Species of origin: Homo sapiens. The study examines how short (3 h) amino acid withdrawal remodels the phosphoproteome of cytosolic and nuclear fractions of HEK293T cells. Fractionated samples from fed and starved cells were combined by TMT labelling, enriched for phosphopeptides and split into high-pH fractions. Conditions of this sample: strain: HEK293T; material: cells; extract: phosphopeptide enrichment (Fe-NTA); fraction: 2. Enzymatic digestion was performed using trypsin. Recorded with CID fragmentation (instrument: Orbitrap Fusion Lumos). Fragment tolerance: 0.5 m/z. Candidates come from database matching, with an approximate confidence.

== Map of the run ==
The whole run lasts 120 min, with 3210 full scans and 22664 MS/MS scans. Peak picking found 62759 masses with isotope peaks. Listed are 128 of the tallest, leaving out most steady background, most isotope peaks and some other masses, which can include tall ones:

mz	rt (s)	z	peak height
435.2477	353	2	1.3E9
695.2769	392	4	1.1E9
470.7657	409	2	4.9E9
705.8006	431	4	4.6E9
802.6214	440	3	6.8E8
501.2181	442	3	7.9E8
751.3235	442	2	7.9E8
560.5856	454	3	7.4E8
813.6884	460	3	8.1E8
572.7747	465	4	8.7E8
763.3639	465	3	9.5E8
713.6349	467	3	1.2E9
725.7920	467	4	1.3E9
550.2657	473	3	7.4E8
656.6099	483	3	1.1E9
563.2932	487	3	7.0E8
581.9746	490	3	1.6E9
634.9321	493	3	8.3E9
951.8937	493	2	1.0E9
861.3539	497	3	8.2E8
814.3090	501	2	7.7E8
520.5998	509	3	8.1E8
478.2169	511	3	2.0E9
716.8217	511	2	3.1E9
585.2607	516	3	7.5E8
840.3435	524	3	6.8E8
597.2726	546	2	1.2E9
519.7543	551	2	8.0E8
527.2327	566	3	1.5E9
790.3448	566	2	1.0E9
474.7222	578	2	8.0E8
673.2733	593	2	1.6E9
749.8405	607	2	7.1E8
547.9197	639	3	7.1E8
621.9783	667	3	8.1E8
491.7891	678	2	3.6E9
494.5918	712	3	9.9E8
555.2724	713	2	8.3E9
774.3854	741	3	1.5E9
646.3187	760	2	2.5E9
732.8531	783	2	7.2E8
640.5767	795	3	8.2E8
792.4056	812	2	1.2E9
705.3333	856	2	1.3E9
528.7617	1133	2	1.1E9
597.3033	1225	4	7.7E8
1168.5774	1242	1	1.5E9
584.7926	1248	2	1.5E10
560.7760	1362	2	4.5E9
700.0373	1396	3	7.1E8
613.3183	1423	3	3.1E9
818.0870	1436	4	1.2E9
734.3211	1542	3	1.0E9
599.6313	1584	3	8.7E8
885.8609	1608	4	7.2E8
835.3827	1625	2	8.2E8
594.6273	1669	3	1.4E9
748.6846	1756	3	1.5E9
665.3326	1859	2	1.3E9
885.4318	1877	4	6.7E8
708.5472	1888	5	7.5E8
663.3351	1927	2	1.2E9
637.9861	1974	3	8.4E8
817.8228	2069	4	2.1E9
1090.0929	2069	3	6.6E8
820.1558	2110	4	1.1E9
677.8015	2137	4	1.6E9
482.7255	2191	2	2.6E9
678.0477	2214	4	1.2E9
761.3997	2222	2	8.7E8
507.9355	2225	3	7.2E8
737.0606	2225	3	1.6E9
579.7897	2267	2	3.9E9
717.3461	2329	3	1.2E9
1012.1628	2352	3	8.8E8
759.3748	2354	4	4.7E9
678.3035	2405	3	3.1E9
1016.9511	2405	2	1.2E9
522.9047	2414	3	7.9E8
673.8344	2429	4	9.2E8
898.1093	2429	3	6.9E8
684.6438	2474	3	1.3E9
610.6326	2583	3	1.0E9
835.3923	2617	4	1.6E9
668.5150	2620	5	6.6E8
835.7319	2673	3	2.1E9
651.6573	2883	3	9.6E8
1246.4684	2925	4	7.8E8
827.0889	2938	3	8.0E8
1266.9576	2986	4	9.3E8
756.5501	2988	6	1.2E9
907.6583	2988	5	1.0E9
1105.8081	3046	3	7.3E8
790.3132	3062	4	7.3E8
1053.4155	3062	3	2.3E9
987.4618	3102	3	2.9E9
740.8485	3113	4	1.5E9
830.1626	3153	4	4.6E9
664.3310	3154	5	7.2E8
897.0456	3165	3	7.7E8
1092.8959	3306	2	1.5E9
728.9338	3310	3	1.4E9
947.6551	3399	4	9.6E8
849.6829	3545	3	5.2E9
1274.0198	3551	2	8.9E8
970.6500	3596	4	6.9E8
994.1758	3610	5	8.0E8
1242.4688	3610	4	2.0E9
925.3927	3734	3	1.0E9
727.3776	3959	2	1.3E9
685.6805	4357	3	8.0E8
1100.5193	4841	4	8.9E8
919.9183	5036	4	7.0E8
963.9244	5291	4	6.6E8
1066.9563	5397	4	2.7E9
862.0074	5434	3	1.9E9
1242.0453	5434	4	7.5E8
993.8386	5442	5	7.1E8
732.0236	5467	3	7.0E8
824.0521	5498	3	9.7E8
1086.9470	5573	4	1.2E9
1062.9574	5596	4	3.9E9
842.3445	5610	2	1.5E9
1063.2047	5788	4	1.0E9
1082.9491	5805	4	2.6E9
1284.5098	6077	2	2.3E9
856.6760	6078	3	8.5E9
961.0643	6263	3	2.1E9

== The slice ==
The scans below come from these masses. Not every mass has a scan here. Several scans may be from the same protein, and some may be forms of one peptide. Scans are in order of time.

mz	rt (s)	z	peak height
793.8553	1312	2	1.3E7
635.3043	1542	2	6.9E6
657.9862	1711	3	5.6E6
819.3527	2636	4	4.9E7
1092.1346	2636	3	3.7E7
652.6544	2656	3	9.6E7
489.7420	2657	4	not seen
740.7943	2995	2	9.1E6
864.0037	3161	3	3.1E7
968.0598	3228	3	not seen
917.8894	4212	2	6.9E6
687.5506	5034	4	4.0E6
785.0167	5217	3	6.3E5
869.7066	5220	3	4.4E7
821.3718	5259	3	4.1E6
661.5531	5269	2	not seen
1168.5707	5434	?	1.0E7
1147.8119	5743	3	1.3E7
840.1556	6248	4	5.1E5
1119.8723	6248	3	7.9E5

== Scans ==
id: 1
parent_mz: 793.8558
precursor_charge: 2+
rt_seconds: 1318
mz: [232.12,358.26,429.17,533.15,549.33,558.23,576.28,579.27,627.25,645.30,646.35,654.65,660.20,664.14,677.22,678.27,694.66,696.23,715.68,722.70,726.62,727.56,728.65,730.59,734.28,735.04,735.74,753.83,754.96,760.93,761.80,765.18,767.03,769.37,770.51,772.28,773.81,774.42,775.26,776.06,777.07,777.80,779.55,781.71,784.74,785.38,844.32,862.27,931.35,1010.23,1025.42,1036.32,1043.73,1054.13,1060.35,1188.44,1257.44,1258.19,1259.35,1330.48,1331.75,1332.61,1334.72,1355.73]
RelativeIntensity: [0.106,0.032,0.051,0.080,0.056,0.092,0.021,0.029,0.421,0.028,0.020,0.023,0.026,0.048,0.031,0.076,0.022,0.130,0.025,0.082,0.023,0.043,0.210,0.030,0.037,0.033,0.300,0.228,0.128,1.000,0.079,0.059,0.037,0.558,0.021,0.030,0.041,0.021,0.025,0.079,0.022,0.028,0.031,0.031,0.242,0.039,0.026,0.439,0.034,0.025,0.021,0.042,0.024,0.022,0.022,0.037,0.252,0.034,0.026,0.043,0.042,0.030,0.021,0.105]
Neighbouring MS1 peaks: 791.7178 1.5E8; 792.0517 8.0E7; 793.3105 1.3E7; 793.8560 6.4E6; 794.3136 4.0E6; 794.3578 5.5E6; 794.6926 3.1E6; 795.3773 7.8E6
Assigned peaks:
- y2, 232.12
- y5, 533.15
- y6, 664.14
- y7, 765.18
- y8, 862.27
- b2, 358.26
- b4, 558.23
- b11, 1355.73
- y8-H2O, 844.32
- y9-H3PO4, 931.35
- y10-H3PO4, 1060.35
- y12-H3PO4, 1188.44
- b5-H3PO4, 627.25
- b8-H2O, 1036.32
- b11-H3PO4, 1257.44
- p-H2O++, 784.74
Ranking: {"(tmt)-AGAES(ph)PTMSVDGR": 0.99}
Protein: Zinc finger protein 217 (ZNF217, O75362)

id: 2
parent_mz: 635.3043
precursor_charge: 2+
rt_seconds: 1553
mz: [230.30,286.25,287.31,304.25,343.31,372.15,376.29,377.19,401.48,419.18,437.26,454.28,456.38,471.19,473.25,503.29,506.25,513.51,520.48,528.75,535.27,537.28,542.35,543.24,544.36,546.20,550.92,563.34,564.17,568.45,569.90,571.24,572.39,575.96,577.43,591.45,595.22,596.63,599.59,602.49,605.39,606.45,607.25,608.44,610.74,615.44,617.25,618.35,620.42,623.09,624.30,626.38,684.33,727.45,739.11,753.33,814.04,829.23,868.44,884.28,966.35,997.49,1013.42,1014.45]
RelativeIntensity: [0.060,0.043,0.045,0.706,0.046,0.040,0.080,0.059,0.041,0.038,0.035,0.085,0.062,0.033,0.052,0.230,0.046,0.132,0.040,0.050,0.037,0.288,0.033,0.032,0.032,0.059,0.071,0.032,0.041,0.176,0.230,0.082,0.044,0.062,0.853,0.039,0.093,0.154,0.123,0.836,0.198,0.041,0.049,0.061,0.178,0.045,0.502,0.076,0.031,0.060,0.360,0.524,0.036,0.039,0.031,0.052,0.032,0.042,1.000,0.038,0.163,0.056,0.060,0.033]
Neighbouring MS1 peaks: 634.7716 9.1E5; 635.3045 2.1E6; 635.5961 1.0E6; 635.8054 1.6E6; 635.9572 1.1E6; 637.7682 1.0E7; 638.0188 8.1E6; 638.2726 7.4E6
Assigned peaks:
- y2, 304.25
- y3, 419.18
- b1, 343.31
- b2, 456.38
- b4, 684.33
- b6, 966.35
- y7-H3PO4, 829.23
- b5-H3PO4, 753.33
- b6-H3PO4, 868.44
- b7-H3PO4, 997.49
- a3, 542.35
- p-H2O++, 626.38
Ranking: {"(tmt)-LLNNS(ph)DER": 0.99}
Protein: AT-rich interactive domain-containing protein 4B (ARID4B, Q4LE39)

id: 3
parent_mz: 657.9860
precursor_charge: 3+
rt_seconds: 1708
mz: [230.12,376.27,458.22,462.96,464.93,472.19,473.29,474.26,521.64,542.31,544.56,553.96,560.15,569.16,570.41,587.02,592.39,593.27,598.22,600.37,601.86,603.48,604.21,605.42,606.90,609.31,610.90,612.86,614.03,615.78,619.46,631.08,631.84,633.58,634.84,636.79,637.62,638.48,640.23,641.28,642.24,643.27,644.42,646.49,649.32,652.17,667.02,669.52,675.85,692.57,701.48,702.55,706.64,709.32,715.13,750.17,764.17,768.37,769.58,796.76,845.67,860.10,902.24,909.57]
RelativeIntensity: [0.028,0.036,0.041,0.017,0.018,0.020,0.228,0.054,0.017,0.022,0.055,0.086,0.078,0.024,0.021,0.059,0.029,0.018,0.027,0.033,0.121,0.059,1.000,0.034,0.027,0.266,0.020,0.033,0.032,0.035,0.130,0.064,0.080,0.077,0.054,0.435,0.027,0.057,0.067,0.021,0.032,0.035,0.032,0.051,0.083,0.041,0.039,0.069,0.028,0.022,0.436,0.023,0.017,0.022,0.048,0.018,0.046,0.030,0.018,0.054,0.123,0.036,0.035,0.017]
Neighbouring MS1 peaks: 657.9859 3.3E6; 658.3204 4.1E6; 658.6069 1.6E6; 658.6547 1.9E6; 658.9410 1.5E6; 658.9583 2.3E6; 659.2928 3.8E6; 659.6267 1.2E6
Assigned peaks:
- y1, 376.27
- y2, 473.29
- y3, 640.23
- b2, 458.22
- b7++, 553.96
- y3-H3PO4, 542.31
- y5-H3PO4, 768.37
- b10-H3PO4++, 701.48
- y2 iso1, 474.26
- y3 iso1, 641.28
Ranking: {"(tmt)-LDESM(ox)ERPES(ph)PK(tmt)": 0.95}
Protein: Chromatin remodeling regulator CECR2 (CECR2, Q9BXF3)

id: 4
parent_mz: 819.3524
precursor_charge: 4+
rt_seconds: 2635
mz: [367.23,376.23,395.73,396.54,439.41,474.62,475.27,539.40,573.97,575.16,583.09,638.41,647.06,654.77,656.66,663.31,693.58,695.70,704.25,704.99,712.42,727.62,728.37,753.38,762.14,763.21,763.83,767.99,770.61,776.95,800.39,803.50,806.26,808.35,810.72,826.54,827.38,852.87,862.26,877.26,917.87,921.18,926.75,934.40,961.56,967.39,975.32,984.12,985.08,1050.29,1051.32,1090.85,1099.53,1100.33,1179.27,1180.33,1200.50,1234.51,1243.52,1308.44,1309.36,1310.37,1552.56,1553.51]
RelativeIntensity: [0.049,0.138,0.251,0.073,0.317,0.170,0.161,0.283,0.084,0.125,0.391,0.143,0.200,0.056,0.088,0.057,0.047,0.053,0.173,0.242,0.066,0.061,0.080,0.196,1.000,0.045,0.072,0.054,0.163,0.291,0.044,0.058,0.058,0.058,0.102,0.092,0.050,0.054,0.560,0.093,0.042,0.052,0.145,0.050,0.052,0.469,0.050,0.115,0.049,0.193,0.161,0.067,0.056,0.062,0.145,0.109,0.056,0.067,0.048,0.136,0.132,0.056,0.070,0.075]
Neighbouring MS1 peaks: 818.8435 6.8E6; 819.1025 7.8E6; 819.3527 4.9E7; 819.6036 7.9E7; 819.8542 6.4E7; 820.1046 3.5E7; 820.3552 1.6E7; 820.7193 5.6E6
Assigned peaks:
- y1, 376.23
- y2++, 367.23
- y3++, 395.73
- y4++, 439.41
- y6++, 539.40
- y7++, 583.09
- y8++, 647.06
- y9++, 704.25
- y10++, 762.14
- y11++, 826.54
- y12++, 862.26
- y12+++, 575.16
- y13++, 926.75
- y14++, 984.12
- y14+++, 656.66
- b4, 806.26
- b5, 921.18
- b6, 1050.29
- b7, 1179.27
- b8, 1308.44
- b10, 1552.56
- b10++, 776.95
- b13++, 934.40
- b16++, 1099.53
- y12-H2O++, 852.87
- b12++ or y4, 877.26
- b6 iso1, 1051.32
- b7 iso1, 1180.33
- b8 iso1, 1309.36
- b10 iso1, 1553.51
Ranking: {"(tmt)-LS(ph)S(ph)EDEEEDEAEDDQSEASGK(tmt)K(tmt)": 0.99}
Protein: Neuroguidin (NGDN, Q8NEJ9)

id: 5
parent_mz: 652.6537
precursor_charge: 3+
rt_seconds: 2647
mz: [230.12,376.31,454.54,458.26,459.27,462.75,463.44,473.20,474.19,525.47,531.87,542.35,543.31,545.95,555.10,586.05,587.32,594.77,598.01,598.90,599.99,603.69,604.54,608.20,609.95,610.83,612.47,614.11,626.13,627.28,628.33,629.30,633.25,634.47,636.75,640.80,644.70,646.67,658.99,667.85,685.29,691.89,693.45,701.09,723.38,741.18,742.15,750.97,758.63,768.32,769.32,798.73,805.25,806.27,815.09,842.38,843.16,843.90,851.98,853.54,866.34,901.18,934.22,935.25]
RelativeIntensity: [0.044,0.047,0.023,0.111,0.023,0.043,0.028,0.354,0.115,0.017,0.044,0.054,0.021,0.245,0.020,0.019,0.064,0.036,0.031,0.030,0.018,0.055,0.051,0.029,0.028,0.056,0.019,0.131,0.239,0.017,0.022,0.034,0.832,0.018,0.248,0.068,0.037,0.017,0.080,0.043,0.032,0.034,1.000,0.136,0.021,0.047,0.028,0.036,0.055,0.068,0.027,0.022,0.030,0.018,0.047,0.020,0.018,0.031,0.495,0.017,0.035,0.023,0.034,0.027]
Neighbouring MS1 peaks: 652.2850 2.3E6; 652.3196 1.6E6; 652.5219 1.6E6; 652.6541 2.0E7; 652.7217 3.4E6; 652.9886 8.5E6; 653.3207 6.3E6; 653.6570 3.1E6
Against scan 3, this peptide measures about 16.00 Da lighter. The peaks in common include scan 3's b2, y1 and y2. Shifted by that mass, divided by the ion's charge: that scan's b7++ to 545.95.
Assigned peaks:
- y1, 376.31
- y2, 473.20
- y5, 866.34
- y9++, 685.29
- b2, 458.26
- b3, 587.32
- b7++, 545.95
- b9++, 658.99
- y3-H3PO4, 542.35
- y6-H3PO4++, 462.75
- y9-H3PO4++, 636.75
- y10-H3PO4++, 701.09
- b10-H3PO4++, 693.45
- y8-NH3++ or y8-H2O++, 633.25
- b2 iso1, 459.27
- y2 iso1, 474.19
- y3-H3PO4 iso1, 543.31
Ranking: {"(tmt)-LDESMERPES(ph)PK(tmt)": 0.99}
Protein: Chromatin remodeling regulator CECR2 (CECR2, Q9BXF3)

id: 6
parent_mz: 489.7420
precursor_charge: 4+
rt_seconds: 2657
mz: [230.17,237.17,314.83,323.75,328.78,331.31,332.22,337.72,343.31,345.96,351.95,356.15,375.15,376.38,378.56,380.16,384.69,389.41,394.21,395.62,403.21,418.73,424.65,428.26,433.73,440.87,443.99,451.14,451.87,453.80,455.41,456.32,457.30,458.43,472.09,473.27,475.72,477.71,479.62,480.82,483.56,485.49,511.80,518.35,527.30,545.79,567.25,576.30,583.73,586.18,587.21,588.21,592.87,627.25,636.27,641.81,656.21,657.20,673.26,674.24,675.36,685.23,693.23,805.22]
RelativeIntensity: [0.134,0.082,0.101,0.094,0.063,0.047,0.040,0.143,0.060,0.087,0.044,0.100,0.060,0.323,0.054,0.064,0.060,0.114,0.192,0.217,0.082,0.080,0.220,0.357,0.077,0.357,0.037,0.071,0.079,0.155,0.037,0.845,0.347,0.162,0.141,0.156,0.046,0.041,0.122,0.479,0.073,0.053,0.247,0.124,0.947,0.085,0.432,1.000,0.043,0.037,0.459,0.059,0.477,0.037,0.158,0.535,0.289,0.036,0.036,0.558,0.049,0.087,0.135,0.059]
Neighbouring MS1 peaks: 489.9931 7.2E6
The same neutral mass as scan 5, at another charge and at about the same time. Recurring here: that scan's b3, b7++, y1, y2 and y9++.
Assigned peaks:
- y1, 376.38
- y2, 473.27
- y2++, 237.17
- y6++, 511.80
- y7++, 576.30
- y8++, 641.81
- y8+++, 428.26
- y9++, 685.23
- b1, 343.31
- b3, 587.21
- b4, 674.24
- b5, 805.22
- b7++, 545.79
- y7-H3PO4++, 527.30
- y8-H3PO4++, 592.87
- y9-H3PO4++, 636.27
- b4-H2O, 656.21
- b10-H3PO4++, 693.23
- b3 iso1, 588.21
- b4-H2O iso1, 657.20
- b4 iso1, 675.36
Ranking: {"(tmt)-LDESMERPES(ph)PK(tmt)": 0.99}
Protein: Chromatin remodeling regulator CECR2 (CECR2, Q9BXF3)

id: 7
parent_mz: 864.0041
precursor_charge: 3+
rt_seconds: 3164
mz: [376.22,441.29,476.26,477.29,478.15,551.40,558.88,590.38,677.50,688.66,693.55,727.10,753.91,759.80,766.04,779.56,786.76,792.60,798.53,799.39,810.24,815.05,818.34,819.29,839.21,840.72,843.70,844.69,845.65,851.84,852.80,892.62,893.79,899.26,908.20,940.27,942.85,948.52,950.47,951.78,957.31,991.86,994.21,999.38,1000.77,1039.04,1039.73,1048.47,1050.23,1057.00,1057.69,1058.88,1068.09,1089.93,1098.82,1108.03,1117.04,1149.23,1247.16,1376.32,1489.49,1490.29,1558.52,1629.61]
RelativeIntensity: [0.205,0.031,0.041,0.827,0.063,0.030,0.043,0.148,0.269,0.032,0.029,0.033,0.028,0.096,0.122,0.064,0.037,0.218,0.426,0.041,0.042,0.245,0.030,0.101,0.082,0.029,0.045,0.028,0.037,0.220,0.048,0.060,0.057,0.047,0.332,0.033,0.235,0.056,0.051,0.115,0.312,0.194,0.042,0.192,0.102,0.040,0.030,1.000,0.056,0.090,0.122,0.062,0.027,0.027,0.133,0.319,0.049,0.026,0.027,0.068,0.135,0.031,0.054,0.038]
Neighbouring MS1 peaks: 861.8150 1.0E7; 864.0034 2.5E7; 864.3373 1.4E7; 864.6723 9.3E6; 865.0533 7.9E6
Assigned peaks:
- y1, 376.22
- y2, 477.29
- y3, 590.38
- y4, 677.50
- y8++, 551.40
- b9, 1376.32
- b9++, 688.66
- b10, 1489.49
- b14++, 957.31
- b15++, 1000.77
- b16++, 1057.69
- b17++, 1108.03
- y9-H3PO4++, 558.88
- b5-H3PO4, 818.34
- b5-NH3, 899.26
- b11-H3PO4, 1558.52
- b12-H3PO4, 1629.61
- b12-H3PO4++, 815.05
- b13-H3PO4++, 843.70
- b14-H3PO4++, 908.20
- b15-H3PO4++, 951.78
- b15-H2O++, 991.86
- b16-H2O++, 1048.47
- b17-H2O++, 1098.82
- y2 iso1, 478.15
- b10 iso1, 1490.29
Ranking: {"(tmt)-GT(ph)NS(ph)S(ph)DSEELS(ph)AGESITK(tmt)": 0.55, "(tmt)-GTNS(ph)S(ph)DS(ph)EELS(ph)AGESITK(tmt)": 0.20, "(tmt)-GT(ph)NS(ph)SDS(ph)EELS(ph)AGESITK(tmt)": 0.15, "(tmt)-GT(ph)NSS(ph)DS(ph)EELS(ph)AGESITK(tmt)": 0.10}
Protein: AT-rich interactive domain-containing protein 4B (ARID4B, Q4LE39)

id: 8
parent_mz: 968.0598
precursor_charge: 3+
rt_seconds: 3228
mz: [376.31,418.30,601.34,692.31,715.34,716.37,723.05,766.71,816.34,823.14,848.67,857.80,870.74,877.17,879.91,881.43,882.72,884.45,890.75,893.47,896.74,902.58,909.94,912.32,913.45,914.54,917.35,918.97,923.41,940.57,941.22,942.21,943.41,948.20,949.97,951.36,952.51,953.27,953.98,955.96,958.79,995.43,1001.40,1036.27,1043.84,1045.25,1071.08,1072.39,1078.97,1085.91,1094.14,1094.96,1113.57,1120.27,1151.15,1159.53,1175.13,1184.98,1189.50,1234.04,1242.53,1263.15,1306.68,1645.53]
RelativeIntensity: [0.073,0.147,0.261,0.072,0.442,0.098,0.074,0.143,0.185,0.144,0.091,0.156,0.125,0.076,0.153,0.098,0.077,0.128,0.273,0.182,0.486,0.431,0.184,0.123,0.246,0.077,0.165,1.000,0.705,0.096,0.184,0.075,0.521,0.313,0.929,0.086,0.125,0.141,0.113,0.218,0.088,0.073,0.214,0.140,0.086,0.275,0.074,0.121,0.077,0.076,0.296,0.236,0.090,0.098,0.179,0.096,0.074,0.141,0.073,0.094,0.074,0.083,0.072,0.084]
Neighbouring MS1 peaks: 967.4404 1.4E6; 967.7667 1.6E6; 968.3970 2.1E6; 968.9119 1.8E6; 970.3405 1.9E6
Assigned peaks:
- y4, 418.30
- y7, 715.34
- y8, 816.34
- y10, 1001.40
- y11, 1072.39
- y12, 1159.53
- y17++, 882.72
- b15++, 951.36
- b17++, 1043.84
- y6-NH3, 601.34
- y9-H2O, 912.32
- y9-NH3, 913.45
- y18-H3PO4++, 917.35
- b7-H2O, 953.27
- b8-H2O, 1120.27
- b12-H3PO4++, 766.71
- b13-H3PO4, 1645.53
- b13-H3PO4++, 823.14
- b15-H3PO4++, 902.58
- b18-H3PO4++, 1045.25
- b21-H2O++, 1234.04
- a7, 943.41
- b19-H3PO4++ or b18++, 1094.14
- y7 iso1, 716.37
- y9-NH3 iso1, 914.54
Ranking: {"(tmt)-AESS(ph)SSIS(ph)S(ph)S(ph)ASLSAANTPTVGVSR": 0.10, "(tmt)-AESS(ph)SS(ph)IS(ph)S(ph)SASLSAANTPTVGVSR": 0.10, "(tmt)-AES(ph)S(ph)SSIS(ph)S(ph)SASLSAANTPTVGVSR": 0.10, "(tmt)-AESS(ph)S(ph)SIS(ph)S(ph)SASLSAANTPTVGVSR": 0.10}
Protein: F-BAR domain only protein 2 (FCHO2, Q0JRZ9), if the peptide is right

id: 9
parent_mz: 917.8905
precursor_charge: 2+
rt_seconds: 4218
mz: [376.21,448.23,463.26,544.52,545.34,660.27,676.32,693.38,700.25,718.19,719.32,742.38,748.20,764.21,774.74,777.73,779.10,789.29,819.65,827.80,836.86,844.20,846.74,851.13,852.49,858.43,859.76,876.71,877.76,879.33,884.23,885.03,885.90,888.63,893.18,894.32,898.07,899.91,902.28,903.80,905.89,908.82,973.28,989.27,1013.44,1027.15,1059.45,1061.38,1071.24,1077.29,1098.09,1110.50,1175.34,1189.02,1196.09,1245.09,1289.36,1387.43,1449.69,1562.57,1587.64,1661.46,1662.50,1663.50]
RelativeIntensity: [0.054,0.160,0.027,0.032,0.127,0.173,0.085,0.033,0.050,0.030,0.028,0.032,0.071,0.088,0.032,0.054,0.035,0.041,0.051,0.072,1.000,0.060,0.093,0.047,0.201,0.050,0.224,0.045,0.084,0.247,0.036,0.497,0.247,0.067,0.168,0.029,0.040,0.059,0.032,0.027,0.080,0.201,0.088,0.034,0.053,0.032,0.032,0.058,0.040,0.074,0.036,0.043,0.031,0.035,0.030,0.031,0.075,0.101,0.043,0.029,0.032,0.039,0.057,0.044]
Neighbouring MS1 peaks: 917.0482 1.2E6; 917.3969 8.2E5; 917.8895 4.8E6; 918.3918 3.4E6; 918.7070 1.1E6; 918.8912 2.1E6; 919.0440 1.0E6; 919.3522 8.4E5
Assigned peaks: -
Ranking: no confident match

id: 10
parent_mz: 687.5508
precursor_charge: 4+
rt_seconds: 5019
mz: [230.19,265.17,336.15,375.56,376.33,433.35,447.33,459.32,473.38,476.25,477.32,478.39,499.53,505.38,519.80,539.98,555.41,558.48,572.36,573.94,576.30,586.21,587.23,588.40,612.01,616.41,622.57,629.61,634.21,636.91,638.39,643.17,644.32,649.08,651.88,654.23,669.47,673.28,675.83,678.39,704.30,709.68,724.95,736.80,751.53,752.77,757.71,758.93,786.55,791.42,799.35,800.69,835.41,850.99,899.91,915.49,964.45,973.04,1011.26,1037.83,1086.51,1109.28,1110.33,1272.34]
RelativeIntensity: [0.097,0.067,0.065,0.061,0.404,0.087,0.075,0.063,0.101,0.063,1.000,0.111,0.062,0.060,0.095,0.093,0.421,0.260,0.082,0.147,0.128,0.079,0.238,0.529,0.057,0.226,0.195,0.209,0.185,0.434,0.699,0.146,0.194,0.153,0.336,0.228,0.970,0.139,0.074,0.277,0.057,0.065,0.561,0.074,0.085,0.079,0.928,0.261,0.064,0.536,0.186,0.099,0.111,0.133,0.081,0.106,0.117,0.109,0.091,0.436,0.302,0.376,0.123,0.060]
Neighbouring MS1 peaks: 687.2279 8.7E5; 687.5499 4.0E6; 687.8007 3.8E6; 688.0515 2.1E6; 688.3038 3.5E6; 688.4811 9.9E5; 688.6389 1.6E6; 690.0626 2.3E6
Assigned peaks:
- y1, 376.33
- y2, 477.32
- y3, 576.30
- y7++, 539.98
- b3, 587.23
- b5, 799.35
- b11++, 835.41
- b12++, 899.91
- b13++, 964.45
- b15++, 1086.51
- y2-H2O, 459.32
- b11-H3PO4++, 786.55
- b12-H3PO4++, 850.99
- b13-H3PO4++, 915.49
- b14-H3PO4++, 973.04
- b15-H3PO4++, 1037.83
- y2 iso1, 478.39
Ranking: {"(tmt)-DIEVLS(ph)EDT(ph)DYEEDEVTK(tmt)": 0.70, "(tmt)-DIEVLS(ph)EDTDY(ph)EEDEVTK(tmt)": 0.15}
Protein: AT-rich interactive domain-containing protein 4B (ARID4B, Q4LE39)

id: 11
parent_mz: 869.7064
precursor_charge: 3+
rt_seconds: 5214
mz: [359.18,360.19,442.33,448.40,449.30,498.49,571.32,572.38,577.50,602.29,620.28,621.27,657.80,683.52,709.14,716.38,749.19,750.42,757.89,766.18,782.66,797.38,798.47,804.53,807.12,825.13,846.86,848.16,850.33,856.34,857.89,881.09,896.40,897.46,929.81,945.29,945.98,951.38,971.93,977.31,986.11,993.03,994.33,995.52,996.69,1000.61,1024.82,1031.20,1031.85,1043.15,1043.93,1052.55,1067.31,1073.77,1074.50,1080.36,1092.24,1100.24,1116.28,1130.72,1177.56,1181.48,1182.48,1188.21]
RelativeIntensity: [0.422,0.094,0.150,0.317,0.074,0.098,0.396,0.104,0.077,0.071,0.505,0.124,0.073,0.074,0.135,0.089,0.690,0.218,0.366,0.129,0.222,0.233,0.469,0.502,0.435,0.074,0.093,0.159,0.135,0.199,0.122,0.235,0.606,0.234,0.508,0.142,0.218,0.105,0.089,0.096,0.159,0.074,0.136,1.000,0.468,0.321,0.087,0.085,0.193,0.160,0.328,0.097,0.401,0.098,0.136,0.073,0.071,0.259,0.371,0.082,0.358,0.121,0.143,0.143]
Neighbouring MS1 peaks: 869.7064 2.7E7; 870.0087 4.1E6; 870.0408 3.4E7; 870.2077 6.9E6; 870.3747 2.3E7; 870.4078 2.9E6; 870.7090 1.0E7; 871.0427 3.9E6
Assigned peaks:
- y9, 995.52
- y10, 1092.24
- b4, 683.52
- b12++, 807.12
- y8-NH3, 850.33
- y9-H2O, 977.31
- b12-H3PO4++, 757.89
- b17-H2O++, 1080.36
- y3 or b1, 359.18
- y9 iso1, 996.69
Ranking: {"(tmt)-ENLPVS(ph)S(ph)DGNLPQQAAS(ph)APSR": 0.40, "(tmt)-ENLPVS(ph)S(ph)DGNLPQQAASAPS(ph)R": 0.10}
Protein: Apoptosis-stimulating of p53 protein 2 (TP53BP2, Q13625), if the peptide is right

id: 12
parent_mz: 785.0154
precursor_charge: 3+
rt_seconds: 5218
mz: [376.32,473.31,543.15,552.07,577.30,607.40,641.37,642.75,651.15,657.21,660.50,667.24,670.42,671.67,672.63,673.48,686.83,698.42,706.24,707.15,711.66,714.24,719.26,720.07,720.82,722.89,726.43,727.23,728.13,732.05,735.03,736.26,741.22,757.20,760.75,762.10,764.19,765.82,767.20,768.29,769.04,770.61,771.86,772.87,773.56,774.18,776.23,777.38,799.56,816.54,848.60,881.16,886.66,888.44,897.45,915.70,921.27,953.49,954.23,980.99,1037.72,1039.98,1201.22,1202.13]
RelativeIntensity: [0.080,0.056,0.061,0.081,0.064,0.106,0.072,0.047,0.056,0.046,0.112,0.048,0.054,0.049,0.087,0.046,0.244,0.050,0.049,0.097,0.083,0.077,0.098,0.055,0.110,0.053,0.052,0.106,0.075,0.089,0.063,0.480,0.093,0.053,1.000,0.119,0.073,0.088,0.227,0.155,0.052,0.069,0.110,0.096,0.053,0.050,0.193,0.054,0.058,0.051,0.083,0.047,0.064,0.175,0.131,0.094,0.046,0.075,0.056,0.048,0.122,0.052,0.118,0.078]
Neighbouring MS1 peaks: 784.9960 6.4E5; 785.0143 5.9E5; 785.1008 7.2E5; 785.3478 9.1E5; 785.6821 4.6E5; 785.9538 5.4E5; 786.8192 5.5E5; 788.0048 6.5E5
Assigned peaks: -
Ranking: unassigned

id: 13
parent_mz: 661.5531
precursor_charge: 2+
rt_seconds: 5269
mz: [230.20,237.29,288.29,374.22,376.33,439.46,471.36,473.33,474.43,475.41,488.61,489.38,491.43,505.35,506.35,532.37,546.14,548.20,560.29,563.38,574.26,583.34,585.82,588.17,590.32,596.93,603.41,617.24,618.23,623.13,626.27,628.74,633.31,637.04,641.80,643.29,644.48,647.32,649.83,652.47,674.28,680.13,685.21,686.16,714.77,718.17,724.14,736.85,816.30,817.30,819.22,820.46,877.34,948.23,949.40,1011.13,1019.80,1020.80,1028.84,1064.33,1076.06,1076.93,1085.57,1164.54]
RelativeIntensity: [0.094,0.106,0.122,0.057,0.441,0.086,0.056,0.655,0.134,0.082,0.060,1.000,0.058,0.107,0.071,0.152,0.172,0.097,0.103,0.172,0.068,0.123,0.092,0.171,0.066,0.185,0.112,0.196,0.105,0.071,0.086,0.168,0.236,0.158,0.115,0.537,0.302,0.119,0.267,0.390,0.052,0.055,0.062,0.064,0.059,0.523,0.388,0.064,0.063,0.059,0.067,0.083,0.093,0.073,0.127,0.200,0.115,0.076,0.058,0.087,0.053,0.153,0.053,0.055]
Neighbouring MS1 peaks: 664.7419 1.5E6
Assigned peaks: -
Ranking: no reliable match

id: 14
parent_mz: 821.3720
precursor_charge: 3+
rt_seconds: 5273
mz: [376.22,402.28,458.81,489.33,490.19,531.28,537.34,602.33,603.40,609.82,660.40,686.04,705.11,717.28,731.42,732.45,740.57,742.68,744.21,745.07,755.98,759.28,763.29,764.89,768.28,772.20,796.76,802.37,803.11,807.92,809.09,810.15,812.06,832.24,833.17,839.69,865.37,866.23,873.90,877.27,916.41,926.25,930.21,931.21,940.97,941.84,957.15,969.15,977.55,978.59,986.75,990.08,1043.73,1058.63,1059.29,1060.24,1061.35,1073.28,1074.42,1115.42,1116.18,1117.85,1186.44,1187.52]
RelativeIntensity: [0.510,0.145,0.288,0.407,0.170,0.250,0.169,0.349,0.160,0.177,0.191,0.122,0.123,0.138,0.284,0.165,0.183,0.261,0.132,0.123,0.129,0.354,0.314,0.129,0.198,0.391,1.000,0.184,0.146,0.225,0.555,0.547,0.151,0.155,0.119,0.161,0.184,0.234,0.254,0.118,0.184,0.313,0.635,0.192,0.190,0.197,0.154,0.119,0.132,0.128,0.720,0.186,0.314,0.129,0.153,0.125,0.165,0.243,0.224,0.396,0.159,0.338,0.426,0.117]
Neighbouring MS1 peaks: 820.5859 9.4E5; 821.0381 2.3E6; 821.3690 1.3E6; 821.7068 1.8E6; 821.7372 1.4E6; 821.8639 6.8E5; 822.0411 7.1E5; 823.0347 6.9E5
Assigned peaks:
- y1, 376.22
- y11++, 916.41
- y12++, 990.08
- b13++, 1043.73
Ranking: {"(tmt)-SS(ph)FT(ph)M(ox)LQRIC(cam)T(ph)LYK(tmt)": 0.15, "(tmt)-SS(ph)FTM(ox)LQRIC(cam)T(ph)LY(ph)K(tmt)": 0.10, "(tmt)-S(ph)SFTM(ox)LQRIC(cam)T(ph)LY(ph)K(tmt)": 0.10, "(tmt)-S(ph)S(ph)FTM(ox)LQRIC(cam)T(ph)LYK(tmt)": 0.05}
Protein: Zinc finger protein 840 (ZNF840P, A6NDX5), if the peptide is right

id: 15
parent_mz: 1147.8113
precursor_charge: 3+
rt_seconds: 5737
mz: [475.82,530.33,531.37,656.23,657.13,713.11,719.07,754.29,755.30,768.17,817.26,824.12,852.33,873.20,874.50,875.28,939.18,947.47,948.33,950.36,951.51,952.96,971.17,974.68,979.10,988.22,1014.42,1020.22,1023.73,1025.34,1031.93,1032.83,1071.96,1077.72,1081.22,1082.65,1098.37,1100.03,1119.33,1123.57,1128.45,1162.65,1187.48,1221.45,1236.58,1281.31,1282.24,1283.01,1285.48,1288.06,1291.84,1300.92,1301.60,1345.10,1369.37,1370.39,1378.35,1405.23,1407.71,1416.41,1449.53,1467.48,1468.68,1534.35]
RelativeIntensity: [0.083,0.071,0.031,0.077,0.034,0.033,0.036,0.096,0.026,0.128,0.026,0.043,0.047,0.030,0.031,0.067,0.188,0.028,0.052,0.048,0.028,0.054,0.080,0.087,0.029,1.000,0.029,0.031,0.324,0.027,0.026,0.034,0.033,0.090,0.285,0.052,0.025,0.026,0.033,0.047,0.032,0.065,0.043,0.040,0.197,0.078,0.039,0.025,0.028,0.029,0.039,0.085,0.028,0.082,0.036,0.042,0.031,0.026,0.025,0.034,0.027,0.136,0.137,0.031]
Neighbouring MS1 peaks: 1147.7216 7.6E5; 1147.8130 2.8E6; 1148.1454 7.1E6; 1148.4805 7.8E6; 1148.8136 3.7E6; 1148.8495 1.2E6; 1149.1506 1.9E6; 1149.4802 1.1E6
Assigned peaks:
- y3, 530.33
- y5, 754.29
- y7, 950.36
- y7++, 475.82
- y14++, 817.26
- y17++, 988.22
- y18++, 1023.73
- y20++, 1162.65
- y22++, 1300.92
- b6, 713.11
- b8, 971.17
- b10, 1281.31
- b12, 1467.48
- y5-H3PO4, 656.23
- y7-H3PO4, 852.33
- y18-H3PO4++, 974.68
- y19-H3PO4++, 1031.93
- y28-H3PO4+++, 1077.72
- b7-H2O, 824.12
- b8-H3PO4, 873.20
- b9-H3PO4, 1020.22
- b11-H2O, 1378.35
- b12-H3PO4, 1369.37
- b26-H3PO4++, 1407.71
- y13++ or y14-H3PO4++, 768.17
- y17-H3PO4++ or y16++, 939.18
- y19++ or y27+++, 1081.22
- y3 iso1, 531.37
- y5-H3PO4 iso1, 657.13
- y7 iso1, 951.51
- b10 iso1, 1282.24
- b12 iso1, 1468.68
Ranking: {"(ac)-ASES(ph)DTEEFYDAPEDVHLGGGYPVGS(ph)PGK(tmt)": 0.45, "(ac)-AS(ph)ESDTEEFYDAPEDVHLGGGYPVGS(ph)PGK(tmt)": 0.40, "(ac)-ASESDT(ph)EEFYDAPEDVHLGGGYPVGS(ph)PGK(tmt)": 0.10}
Protein: WD repeat-containing protein 44 (WDR44, Q5JSH3)

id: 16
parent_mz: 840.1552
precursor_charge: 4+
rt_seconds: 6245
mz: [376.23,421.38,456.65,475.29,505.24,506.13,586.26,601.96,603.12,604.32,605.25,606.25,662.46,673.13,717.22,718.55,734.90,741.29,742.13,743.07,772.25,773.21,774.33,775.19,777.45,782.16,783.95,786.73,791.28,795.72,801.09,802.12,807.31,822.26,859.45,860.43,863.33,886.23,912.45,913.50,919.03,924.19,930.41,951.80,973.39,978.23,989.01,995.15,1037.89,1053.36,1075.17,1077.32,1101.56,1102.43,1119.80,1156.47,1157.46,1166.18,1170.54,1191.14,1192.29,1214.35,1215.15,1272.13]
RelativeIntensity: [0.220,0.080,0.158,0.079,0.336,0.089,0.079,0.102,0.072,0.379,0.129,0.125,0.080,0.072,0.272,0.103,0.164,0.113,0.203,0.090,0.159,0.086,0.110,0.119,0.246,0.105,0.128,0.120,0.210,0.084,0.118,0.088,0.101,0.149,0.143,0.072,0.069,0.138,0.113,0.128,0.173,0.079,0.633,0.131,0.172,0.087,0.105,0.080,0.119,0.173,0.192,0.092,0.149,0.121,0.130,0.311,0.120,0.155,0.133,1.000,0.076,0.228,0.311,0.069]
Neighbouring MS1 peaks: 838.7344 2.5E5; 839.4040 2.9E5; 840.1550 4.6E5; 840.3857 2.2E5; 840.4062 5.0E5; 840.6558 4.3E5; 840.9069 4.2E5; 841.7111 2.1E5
Assigned peaks:
- y1, 376.23
- y2, 505.24
- y3, 604.32
- y15++, 1053.36
- y16++, 1101.56
- y17++, 1166.18
- y18++, 1214.35
- b6, 859.45
- b7, 930.41
- b9, 1156.47
- b12++, 741.29
- b17++, 1075.17
- b7-H2O, 912.45
- b21-H3PO4++, 1272.13
- y2 iso1, 506.13
- y3 iso1, 605.25
- b6 iso1, 860.43
- b9 iso1, 1157.46
Ranking: {"(tmt)-LENSVSAPEPDIS(ph)EEELS(ph)PEVIVEK(tmt)": 0.99}
Protein: Zinc finger protein 184 (ZNF184, Q99676)

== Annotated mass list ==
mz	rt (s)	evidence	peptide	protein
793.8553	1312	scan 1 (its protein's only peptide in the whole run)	(tmt)-AGAES(ph)PTMSVDGR	ZNF217 (rests on one peptide)
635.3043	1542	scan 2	(tmt)-LLNNS(ph)DER	ARID4B
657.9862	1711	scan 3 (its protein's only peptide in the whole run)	(tmt)-LDESM(ox)ERPES(ph)PK(tmt)	CECR2 (rests on one peptide)
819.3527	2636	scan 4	(tmt)-LS(ph)S(ph)EDEEEDEAEDDQSEASGK(tmt)K(tmt)	NGDN
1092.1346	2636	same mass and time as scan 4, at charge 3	(tmt)-LS(ph)S(ph)EDEEEDEAEDDQSEASGK(tmt)K(tmt)	NGDN
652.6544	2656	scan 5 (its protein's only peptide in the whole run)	(tmt)-LDESMERPES(ph)PK(tmt)	CECR2 (rests on one peptide)
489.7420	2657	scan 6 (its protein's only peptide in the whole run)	(tmt)-LDESMERPES(ph)PK(tmt)	CECR2 (rests on one peptide)
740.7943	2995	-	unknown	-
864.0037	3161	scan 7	(tmt)-GT(ph)NS(ph)S(ph)DSEELS(ph)AGESITK(tmt) (site uncertain)	ARID4B
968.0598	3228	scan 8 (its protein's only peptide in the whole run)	(tmt)-AESS(ph)SSIS(ph)S(ph)S(ph)ASLSAANTPTVGVSR (only a guess)	FCHO2, if the peptide is right (rests on one peptide)
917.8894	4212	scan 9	unknown	-
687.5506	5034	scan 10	(tmt)-DIEVLS(ph)EDT(ph)DYEEDEVTK(tmt) (site uncertain)	ARID4B
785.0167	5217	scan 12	unknown	-
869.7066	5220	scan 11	(tmt)-ENLPVS(ph)S(ph)DGNLPQQAAS(ph)APSR (only a guess)	TP53BP2, if the peptide is right
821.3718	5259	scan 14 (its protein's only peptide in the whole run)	(tmt)-SS(ph)FT(ph)M(ox)LQRIC(cam)T(ph)LYK(tmt) (only a guess)	ZNF840P, if the peptide is right (rests on one peptide)
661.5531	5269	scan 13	unknown	-
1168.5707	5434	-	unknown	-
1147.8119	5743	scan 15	(ac)-ASES(ph)DTEEFYDAPEDVHLGGGYPVGS(ph)PGK(tmt) (site uncertain)	WDR44
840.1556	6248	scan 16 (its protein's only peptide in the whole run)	(tmt)-LENSVSAPEPDIS(ph)EEELS(ph)PEVIVEK(tmt)	ZNF184 (rests on one peptide)
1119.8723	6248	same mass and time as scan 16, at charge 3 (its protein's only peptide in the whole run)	(tmt)-LENSVSAPEPDIS(ph)EEELS(ph)PEVIVEK(tmt)	ZNF184 (rests on one peptide)

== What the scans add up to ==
- Scans 2, 7 and 10: 3 peptides of AT-rich interactive domain-containing protein 4B (ARID4B, Q4LE39). These scans cover residues 785-802, 908-915 and 1149-1166 of its 1312 residues.